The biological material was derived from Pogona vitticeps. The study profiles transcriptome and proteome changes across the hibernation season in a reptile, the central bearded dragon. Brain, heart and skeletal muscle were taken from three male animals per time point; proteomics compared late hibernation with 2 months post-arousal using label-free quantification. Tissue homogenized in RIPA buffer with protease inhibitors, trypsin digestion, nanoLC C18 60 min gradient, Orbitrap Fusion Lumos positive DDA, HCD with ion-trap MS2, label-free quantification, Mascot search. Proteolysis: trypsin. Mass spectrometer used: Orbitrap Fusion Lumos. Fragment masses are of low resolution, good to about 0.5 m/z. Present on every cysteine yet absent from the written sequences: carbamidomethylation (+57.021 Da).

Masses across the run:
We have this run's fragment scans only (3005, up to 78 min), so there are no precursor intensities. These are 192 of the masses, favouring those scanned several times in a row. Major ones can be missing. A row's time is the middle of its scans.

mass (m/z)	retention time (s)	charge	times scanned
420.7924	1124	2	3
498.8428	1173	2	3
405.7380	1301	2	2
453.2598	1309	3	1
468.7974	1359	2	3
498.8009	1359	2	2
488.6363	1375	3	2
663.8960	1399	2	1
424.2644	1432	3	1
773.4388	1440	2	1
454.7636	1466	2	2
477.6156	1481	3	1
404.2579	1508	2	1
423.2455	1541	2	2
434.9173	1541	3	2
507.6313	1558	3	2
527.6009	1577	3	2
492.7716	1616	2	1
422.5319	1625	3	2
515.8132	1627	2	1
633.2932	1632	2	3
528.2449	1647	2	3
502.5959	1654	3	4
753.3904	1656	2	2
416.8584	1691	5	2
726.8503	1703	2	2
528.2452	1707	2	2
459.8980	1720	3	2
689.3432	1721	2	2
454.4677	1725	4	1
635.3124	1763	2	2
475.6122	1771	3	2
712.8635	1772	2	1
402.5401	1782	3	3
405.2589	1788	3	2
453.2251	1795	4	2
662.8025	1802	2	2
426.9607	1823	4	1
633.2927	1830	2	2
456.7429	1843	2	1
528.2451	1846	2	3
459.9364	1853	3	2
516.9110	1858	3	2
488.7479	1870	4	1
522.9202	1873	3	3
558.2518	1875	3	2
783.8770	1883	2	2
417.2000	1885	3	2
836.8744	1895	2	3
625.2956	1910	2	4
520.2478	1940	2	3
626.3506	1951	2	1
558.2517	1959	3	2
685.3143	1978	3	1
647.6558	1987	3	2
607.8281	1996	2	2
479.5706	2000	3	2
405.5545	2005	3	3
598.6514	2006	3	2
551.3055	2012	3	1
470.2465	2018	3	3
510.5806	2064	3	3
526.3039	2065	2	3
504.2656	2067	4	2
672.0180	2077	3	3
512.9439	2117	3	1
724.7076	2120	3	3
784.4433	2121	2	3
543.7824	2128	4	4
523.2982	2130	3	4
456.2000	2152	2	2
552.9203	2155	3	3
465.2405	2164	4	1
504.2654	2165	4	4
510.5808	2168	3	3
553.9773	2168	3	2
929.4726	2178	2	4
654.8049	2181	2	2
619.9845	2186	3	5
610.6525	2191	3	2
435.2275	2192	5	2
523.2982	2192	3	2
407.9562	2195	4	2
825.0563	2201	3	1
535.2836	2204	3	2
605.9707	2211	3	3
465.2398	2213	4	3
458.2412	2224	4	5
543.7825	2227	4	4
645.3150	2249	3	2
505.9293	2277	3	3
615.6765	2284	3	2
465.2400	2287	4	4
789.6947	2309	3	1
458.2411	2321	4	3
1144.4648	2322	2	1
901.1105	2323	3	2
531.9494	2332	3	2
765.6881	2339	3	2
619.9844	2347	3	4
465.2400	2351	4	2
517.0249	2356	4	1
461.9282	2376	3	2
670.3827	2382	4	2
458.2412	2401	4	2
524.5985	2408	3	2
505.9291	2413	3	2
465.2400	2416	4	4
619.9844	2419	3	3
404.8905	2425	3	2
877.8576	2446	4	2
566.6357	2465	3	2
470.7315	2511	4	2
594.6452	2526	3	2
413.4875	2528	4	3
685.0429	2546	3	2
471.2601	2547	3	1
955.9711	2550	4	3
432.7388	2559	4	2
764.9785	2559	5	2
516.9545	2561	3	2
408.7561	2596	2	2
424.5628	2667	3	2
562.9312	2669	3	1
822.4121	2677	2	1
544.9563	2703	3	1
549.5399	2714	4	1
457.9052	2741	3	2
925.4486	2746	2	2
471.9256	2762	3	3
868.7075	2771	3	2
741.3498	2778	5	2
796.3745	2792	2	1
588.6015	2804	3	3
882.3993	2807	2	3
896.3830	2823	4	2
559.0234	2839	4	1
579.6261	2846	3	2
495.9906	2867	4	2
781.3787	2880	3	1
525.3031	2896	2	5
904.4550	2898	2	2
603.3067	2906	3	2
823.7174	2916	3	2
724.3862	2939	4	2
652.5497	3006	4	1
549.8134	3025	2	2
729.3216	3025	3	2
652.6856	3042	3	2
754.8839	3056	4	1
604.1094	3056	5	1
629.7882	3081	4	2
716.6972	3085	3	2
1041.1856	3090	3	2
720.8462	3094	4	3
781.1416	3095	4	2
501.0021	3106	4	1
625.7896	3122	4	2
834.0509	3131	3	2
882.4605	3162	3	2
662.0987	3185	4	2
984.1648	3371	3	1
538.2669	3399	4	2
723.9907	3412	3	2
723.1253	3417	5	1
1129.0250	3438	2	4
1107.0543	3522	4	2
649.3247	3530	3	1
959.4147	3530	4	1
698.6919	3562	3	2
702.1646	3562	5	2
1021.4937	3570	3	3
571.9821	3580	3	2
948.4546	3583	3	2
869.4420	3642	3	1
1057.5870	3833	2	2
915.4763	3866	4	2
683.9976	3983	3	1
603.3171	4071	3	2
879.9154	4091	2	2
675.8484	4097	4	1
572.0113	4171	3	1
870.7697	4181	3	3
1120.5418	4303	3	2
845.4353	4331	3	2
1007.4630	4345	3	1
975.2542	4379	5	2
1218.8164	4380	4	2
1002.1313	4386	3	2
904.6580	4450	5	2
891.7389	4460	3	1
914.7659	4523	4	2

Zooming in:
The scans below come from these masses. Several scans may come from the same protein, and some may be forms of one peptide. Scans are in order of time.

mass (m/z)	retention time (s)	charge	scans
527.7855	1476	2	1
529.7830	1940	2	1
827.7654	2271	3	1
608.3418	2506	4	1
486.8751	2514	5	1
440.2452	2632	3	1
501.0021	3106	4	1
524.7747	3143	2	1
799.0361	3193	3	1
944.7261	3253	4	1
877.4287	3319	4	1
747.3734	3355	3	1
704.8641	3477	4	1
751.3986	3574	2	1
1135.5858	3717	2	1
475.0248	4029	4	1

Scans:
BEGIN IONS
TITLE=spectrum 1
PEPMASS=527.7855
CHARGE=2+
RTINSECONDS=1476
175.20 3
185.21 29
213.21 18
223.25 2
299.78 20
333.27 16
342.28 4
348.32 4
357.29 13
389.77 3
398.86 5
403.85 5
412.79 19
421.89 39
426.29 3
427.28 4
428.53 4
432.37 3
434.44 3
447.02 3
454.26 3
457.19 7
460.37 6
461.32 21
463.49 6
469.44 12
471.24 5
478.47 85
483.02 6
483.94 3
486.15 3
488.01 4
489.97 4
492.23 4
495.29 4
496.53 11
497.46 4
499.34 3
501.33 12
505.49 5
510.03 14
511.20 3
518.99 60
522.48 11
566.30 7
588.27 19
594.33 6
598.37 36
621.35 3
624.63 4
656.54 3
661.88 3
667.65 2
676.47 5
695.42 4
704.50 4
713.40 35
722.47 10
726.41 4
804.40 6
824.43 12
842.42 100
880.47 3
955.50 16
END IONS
Fragment matches: 175.20 [y1], 333.27 [y3], 461.32 [y4], 598.37 [y5], 299.78 [y5^2], 713.40 [y6], 357.29 [y6^2], 842.42 [y7], 421.89 [y7^2], 955.50 [y8], 478.47 [y8^2], 213.21 [b2], 342.28 [b3], 457.19 [b4], 594.33 [b5], 722.47 [b6], 880.47 [b8], 695.42 [y6-H2O], 824.43 [y7-H2O], 412.79 [y7-H2O^2], 469.44 [y8-H2O^2], 704.50 [b6-H2O], 185.21 [a2], 566.30 [a5], 518.99 [prec-H2O^2]
Top candidate: VLEDHKGTR (near certain)

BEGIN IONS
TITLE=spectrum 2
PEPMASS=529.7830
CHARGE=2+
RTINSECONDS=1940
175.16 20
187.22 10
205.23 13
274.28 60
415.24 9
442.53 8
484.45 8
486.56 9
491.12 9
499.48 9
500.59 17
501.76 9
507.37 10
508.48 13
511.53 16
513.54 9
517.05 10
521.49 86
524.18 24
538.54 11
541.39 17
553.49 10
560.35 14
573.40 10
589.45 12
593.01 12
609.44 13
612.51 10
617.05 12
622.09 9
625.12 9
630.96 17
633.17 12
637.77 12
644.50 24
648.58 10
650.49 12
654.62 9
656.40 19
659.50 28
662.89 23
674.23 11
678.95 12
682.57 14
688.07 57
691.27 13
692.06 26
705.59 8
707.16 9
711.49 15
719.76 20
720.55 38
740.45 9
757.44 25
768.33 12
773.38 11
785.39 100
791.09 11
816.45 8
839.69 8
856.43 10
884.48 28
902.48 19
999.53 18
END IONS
Fragment matches: 175.16 [y1], 274.28 [y2], 187.22 [b2], 688.07 [b8], 884.48 [b10], 785.39 [y8 or b9]
Top candidate: (+42.01)-GSSATKGGPVR (toss-up); alternatively IEQQKEQR (long shot)

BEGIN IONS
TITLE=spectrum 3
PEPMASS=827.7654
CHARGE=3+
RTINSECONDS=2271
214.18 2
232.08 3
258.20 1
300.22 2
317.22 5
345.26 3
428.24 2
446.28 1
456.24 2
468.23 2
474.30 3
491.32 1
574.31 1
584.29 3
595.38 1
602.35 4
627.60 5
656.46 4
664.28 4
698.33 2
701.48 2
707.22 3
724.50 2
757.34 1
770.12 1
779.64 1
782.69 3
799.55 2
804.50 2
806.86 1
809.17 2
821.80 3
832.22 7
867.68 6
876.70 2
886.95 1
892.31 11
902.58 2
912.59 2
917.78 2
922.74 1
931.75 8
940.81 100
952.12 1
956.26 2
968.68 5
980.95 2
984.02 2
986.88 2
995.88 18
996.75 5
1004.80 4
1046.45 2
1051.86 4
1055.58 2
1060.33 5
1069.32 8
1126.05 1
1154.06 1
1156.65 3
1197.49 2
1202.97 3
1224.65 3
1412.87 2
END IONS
Fragment matches: 656.46 [y6], 968.68 [y9], 1055.58 [y10], 1156.65 [y11], 1412.87 [y13], 892.31 [y17^2], 940.81 [y18^2], 627.60 [y18^3], 1004.80 [y19^2], 1069.32 [y20^2], 232.08 [b3], 345.26 [b4], 474.30 [b5], 602.35 [b6], 867.68 [b9], 931.75 [y18-H2O^2], 995.88 [y19-H2O^2], 214.18 [b3-H2O], 456.24 [b5-H2O], 584.29 [b6-H2O]
Top candidate: SSGLEQPPASDQKTSPSKPELVAK (near certain)

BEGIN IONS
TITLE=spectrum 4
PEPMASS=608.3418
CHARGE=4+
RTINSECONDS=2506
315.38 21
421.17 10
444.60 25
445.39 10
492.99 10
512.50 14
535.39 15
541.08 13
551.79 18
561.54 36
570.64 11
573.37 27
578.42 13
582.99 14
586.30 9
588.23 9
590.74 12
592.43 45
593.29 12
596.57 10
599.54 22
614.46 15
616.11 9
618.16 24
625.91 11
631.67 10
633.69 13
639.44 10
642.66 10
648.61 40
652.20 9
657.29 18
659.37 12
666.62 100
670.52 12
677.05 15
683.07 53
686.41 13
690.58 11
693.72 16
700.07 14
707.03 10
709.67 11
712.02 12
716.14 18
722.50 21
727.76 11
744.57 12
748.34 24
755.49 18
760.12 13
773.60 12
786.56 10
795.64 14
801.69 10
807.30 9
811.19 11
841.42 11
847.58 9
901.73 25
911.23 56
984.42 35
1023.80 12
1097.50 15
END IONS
Fragment matches: 315.38 [y5^2], 744.57 [y6], 841.42 [y7], 911.23 [y17^2], 1023.80 [y19^2], 683.07 [y19^3], 666.62 [b13^2], 760.12 [b15^2], 795.64 [b16^2], 901.73 [b18^2], 592.43 [b6-H2O]
Top candidate: TSPVPKPSRPPTSVSAPDLKNVR (near certain)

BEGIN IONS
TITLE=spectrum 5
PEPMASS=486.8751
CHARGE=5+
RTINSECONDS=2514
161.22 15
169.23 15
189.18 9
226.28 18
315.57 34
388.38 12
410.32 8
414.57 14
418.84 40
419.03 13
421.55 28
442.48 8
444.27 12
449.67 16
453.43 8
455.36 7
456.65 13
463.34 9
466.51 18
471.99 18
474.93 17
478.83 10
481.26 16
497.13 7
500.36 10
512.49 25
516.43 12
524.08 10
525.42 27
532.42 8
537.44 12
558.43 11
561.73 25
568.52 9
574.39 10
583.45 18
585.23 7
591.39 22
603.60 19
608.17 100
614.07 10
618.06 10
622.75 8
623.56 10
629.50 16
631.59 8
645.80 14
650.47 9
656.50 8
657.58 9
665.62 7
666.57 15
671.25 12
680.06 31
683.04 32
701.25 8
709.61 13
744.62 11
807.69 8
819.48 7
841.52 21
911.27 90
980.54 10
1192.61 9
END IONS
Same neutral mass as scan 4, at another charge and at about the same time. Shared peaks include that scan's y5^2, y6, y7, y17^2 and y19^3.
Fragment matches: 388.38 [y3], 516.43 [y4], 629.50 [y5], 315.57 [y5^2], 744.62 [y6], 841.52 [y7], 500.36 [y9^2], 911.27 [y17^2], 650.47 [y18^3], 683.04 [y19^3], 189.18 [b2], 623.56 [b12^2], 161.22 [a2]
Top candidate: TSPVPKPSRPPTSVSAPDLKNVR (near certain)

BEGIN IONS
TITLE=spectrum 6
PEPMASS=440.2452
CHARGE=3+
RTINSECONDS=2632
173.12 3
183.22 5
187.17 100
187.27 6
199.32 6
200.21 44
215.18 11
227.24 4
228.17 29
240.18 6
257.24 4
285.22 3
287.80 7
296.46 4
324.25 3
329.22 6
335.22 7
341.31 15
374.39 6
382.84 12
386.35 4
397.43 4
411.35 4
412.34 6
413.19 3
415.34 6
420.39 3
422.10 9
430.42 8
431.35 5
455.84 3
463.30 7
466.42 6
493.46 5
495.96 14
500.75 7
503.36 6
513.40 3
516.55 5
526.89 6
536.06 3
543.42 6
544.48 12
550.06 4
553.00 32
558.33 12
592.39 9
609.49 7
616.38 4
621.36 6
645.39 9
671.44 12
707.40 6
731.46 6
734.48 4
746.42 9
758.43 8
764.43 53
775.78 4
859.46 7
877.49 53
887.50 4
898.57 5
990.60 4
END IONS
Fragment matches: no ion series assigned
Top candidate: no confident match

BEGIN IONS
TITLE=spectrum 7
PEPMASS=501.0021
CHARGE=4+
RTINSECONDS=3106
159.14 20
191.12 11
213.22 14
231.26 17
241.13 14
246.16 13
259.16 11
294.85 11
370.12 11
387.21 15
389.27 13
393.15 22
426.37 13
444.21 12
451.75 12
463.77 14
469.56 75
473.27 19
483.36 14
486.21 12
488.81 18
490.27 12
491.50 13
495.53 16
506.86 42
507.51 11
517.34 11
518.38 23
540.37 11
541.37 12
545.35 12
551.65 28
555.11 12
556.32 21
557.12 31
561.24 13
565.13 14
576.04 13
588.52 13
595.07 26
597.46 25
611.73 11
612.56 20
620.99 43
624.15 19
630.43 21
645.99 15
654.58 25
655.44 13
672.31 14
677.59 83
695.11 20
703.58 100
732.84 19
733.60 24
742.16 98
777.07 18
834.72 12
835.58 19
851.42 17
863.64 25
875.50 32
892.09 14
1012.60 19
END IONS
Fragment matches: 389.27 [y3], 517.34 [y4], 588.52 [y5], 294.85 [y5^2], 875.50 [y8], 1012.60 [y9], 506.86 [y9^2], 556.32 [y10^2], 620.99 [y11^2], 677.59 [y12^2], 742.16 [y13^2], 557.12 [y14^3], 892.09 [y16^2], 191.12 [a2], 863.64 [y15^2 or b16^2], 159.14 [imm(W)]
Top candidate: MSGGWELEVHGTEAKLTR (near certain)

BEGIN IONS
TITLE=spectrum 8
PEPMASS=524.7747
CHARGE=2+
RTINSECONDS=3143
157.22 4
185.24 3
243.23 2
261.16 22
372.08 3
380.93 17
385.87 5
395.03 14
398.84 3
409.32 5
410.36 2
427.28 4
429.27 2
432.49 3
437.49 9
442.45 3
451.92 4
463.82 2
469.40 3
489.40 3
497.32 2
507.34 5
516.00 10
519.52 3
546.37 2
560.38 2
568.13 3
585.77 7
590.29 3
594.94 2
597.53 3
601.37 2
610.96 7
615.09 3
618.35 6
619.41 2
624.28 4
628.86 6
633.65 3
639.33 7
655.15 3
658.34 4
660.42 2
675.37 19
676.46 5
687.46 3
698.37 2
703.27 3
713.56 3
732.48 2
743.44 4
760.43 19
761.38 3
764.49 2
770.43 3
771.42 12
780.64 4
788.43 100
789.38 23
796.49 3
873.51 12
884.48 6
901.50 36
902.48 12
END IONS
Fragment matches: no ion series assigned
Top candidate: unidentified

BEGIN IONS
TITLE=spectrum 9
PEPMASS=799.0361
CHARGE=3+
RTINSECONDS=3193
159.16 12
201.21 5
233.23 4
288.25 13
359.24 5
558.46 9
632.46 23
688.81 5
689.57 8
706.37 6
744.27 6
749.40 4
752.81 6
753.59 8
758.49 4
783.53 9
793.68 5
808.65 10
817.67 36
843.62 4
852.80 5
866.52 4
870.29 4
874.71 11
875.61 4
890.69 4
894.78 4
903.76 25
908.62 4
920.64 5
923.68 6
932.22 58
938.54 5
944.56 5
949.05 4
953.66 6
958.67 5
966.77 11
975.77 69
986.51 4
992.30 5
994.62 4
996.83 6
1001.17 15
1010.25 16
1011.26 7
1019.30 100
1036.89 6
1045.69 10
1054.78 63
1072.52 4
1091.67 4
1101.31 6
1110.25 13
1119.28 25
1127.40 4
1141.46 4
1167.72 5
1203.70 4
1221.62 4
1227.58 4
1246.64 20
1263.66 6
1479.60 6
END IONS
Fragment matches: 558.46 [y4], 1263.66 [y10], 632.46 [y10^2], 817.67 [y13^2], 874.71 [y14^2], 903.76 [y15^2], 932.22 [y16^2], 975.77 [y17^2], 1019.30 [y18^2], 1054.78 [y19^2], 1119.28 [y20^2], 159.16 [b2], 288.25 [b3], 359.24 [b4], 1246.64 [y10-NH3], 808.65 [y13-H2O^2], 1010.25 [y18-H2O^2], 1045.69 [y19-H2O^2], 1110.25 [y20-H2O^2]
Top candidate: SAEASSGGDEQLPQMSFDINRR (near certain)

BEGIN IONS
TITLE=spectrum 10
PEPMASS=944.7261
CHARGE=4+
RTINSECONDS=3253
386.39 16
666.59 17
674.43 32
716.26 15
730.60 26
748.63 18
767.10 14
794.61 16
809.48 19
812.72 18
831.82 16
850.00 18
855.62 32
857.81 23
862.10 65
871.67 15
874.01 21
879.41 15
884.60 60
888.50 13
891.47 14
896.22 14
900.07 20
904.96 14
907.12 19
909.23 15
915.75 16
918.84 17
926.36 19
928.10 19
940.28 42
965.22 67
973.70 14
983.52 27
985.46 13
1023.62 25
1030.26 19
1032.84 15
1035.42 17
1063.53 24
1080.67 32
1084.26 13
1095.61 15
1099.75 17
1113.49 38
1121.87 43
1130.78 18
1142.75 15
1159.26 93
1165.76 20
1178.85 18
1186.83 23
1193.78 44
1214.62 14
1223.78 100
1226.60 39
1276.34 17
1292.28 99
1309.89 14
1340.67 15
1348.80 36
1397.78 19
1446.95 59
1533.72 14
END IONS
Fragment matches: 716.26 [y6], 879.41 [y7], 1023.62 [y9], 1533.72 [y13], 973.70 [y16^2], 1130.78 [y19^2], 1159.26 [y20^2], 1223.78 [y21^2], 1292.28 [y22^2], 862.10 [y22^3], 1348.80 [y23^2], 1446.95 [y25^2], 674.43 [b6], 386.39 [b7^2], 884.60 [b8], 1080.67 [b10], 1193.78 [b11], 794.61 [b15^2], 918.84 [b24^3], 850.00 [b16-H2O^2], 907.12 [b17-H2O^2], 1165.76 [a11], 730.60 [b13^2 or y18^3], 1214.62 [y21-H2O^2 or b22^2], 940.28 [prec-H2O^4]
Top candidate: LRAGYIPIPVIHEGAENRQQPSYYSGYQPGMQR (near certain)

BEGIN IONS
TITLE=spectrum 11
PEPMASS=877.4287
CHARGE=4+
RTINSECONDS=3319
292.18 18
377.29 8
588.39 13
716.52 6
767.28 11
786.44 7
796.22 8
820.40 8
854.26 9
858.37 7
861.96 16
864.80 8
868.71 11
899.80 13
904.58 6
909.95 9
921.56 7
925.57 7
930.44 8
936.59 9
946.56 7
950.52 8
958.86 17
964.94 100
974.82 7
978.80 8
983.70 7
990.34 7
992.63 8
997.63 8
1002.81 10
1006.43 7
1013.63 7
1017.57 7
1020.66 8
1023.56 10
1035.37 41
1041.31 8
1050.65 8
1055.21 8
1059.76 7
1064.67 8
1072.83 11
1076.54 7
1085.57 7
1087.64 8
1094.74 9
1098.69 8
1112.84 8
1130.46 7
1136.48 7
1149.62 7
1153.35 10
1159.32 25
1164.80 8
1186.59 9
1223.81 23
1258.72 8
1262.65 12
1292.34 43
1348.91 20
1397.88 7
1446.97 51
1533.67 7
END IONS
Against scan 10, the neutral mass is about 269.19 Da lighter. Shared peaks include scan 10's y13, y19^2, y20^2, y21^2, y22^2, y22^3, y23^2 and y25^2.
Fragment matches: 588.39 [y5], 716.52 [y6], 936.59 [y8], 1023.56 [y9], 1186.59 [y10], 1533.67 [y13], 1130.46 [y19^2], 1159.32 [y20^2], 1223.81 [y21^2], 1292.34 [y22^2], 861.96 [y22^3], 1348.91 [y23^2], 899.80 [y23^3], 1446.97 [y25^2], 964.94 [y25^3], 1002.81 [y26^3], 1072.83 [y28^3], 292.18 [b3], 377.29 [a4], 767.28 [y13^2 or y20-H2O^3]
Top candidate: AGYIPIPVIHEGAENRQQPSYYSGYQPGMQR (near certain)

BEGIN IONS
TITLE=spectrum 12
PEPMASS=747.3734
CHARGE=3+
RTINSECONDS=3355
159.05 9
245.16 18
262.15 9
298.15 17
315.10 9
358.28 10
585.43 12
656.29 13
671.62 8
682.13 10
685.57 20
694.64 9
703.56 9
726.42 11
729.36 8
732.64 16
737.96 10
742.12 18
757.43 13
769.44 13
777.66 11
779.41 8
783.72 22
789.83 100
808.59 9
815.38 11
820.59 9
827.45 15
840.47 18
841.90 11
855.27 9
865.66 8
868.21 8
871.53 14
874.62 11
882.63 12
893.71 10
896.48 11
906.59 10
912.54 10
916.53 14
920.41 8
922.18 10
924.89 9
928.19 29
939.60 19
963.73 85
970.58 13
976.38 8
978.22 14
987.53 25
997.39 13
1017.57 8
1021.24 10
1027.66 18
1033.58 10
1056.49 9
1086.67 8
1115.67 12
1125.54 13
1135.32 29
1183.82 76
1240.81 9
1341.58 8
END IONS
Fragment matches: 585.43 [y5], 656.29 [y6], 916.53 [y8], 987.53 [y9], 1115.67 [y10], 742.12 [y13^2], 777.66 [y14^2], 841.90 [y15^2], 928.19 [y17^2], 963.73 [y18^2], 1027.66 [y19^2], 315.10 [b2], 815.38 [b8], 1125.54 [b10], 769.44 [y7-H2O], 298.15 [b2-NH3], 358.28 [a3 or y3-NH3], 159.05 [imm(W)]
Top candidate: WKAGDEAGYFKAEMAPIEVK (near certain)

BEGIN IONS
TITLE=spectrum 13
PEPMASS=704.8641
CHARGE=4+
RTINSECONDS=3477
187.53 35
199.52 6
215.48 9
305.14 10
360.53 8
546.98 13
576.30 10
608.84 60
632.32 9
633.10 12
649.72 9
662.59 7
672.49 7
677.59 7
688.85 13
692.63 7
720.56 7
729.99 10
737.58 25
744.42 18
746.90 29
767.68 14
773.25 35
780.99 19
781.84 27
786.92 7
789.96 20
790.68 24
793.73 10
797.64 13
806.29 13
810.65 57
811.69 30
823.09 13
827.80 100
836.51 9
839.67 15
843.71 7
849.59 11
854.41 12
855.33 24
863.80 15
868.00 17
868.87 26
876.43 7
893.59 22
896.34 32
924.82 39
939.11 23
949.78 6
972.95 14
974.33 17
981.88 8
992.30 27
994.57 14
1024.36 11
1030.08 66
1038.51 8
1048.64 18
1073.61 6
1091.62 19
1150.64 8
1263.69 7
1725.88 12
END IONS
Fragment matches: 836.51 [y7], 893.59 [y8], 994.57 [y9], 1091.62 [y10], 1150.64 [b10], 1263.69 [b11], 688.85 [b12^2], 789.96 [b14^2], 1725.88 [b15], 863.80 [b15^2], 720.56 [y6-NH3], 876.43 [y8-NH3], 1073.61 [y10-H2O], 780.99 [b14-H2O^2], 199.52 [a2], 737.58 [y6 or b13-H2O^2]
Top candidate: LLDGHIRETDLLDSFPTGVEPAQHR (near certain)

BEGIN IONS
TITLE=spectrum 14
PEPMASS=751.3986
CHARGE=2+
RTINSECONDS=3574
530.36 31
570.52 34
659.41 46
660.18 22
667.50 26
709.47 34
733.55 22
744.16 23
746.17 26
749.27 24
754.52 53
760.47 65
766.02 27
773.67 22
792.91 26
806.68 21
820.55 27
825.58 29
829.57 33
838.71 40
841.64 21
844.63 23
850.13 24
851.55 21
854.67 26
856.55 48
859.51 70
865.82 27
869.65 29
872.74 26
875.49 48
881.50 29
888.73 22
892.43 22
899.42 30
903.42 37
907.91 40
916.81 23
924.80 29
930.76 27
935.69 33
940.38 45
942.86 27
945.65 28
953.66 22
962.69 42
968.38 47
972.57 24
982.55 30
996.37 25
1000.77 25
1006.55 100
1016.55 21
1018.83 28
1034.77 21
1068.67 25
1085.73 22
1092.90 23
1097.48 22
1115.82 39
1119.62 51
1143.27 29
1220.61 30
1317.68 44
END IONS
Fragment matches: 530.36 [y4], 659.41 [y5], 760.47 [y6], 859.51 [y7], 1006.55 [y8], 1119.62 [y9], 1220.61 [y10], 1317.68 [y11], 972.57 [b9], 825.58 [b8-H2O]
Top candidate: AIPTLFVTEPEER (near certain)

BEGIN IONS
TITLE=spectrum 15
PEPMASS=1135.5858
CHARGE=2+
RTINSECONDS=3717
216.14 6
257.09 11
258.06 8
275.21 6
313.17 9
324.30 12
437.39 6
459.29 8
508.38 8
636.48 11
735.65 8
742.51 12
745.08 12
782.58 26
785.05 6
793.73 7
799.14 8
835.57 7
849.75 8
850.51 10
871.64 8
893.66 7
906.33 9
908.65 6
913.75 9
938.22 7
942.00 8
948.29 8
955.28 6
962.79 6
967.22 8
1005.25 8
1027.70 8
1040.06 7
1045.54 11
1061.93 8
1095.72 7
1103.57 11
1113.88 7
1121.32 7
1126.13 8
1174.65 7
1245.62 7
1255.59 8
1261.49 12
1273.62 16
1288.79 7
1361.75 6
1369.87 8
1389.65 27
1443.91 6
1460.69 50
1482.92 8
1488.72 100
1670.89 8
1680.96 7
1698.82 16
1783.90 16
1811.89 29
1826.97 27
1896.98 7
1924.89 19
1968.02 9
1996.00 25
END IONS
Fragment matches: 275.21 [y2], 459.29 [y4], 782.58 [y7], 1826.97 [y17], 216.14 [b2], 313.17 [b3], 1103.57 [b10], 1261.49 [b12], 1389.65 [b13], 1488.72 [b14], 745.08 [b14^2], 1698.82 [b16], 1811.89 [b17], 1924.89 [b18], 1996.00 [b19], 257.09 [y2-H2O], 1680.96 [b16-H2O], 1460.69 [a14], 1670.89 [a16], 1783.90 [a17], 1896.98 [a18], 1968.02 [a19]
Top candidate: TNPMPSGRFDSAQVPLILAQQ (near certain)

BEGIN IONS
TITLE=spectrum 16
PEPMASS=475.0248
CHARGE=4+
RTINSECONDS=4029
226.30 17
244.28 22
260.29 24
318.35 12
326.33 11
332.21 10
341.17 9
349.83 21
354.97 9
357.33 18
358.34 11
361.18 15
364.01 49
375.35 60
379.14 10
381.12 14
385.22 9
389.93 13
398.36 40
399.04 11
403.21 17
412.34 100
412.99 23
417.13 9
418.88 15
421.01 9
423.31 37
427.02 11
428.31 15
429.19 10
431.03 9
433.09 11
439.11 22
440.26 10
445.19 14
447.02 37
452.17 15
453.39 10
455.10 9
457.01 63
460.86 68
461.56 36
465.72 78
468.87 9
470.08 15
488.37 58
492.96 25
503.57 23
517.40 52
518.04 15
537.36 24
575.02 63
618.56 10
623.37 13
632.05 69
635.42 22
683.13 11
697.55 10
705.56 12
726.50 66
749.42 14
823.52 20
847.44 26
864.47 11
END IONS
Fragment matches: 244.28 [y2], 632.05 [y10^2], 705.56 [y11^2], 375.35 [b3], 488.37 [b4], 635.42 [b5], 726.50 [y6-H2O], 357.33 [b3-H2O]
Top candidate: QVFLFKNYLLVCKPK (very likely)

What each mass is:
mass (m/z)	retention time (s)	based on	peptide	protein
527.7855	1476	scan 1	VLEDHKGTR	SYNM
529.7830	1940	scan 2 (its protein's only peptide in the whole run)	(+42.01)-GSSATKGGPVR (only a guess)	TXNRD1, if the peptide is right (rests on one peptide)
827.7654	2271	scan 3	SSGLEQPPASDQKTSPSKPELVAK	Microtubule-associated protein (A0ABM5GMG3)
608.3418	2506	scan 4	TSPVPKPSRPPTSVSAPDLKNVR	Microtubule-associated protein (A0ABM5GMG3)
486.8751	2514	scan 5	TSPVPKPSRPPTSVSAPDLKNVR	Microtubule-associated protein (A0ABM5GMG3)
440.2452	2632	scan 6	not assigned	-
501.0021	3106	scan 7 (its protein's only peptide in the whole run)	MSGGWELEVHGTEAKLTR	C1QBP (rests on one peptide)
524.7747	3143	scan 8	not assigned	-
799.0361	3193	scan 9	SAEASSGGDEQLPQMSFDINRR	SYNM
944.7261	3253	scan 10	LRAGYIPIPVIHEGAENRQQPSYYSGYQPGMQR	BAG3
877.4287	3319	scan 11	AGYIPIPVIHEGAENRQQPSYYSGYQPGMQR	BAG3
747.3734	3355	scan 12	WKAGDEAGYFKAEMAPIEVK	ACAA2
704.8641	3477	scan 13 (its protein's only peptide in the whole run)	LLDGHIRETDLLDSFPTGVEPAQHR	ALPK3 (rests on one peptide)
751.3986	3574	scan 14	AIPTLFVTEPEER	OBSCN
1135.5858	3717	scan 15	TNPMPSGRFDSAQVPLILAQQ	SGCA
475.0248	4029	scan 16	QVFLFKNYLLVCKPK	OBSCN

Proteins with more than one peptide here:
- Scans 1 and 9: 2 peptides of Synemin (SYNM, A0ABM5EWV9). These scans cover residues 783-791 and 1162-1183 of its 1640 residues.
- Scans 3, 4 and 5: 2 peptides of Microtubule-associated protein (LOC110082539, A0ABM5GMG3). These scans cover residues 1388-1411 and 2277-2299 of its 2508 residues.
- Scans 10 and 11: 2 peptides of BAG family molecular chaperone regulator 3 (BAG3, A0A6J0T4C0). These scans cover residues 89-121 of its 558 residues.
- Scans 14 and 16: 2 peptides of Obscurin isoform X5 (OBSCN, A0ABM5GMQ0). These scans cover residues 6668-6682 and 7040-7052 of its 7452 residues.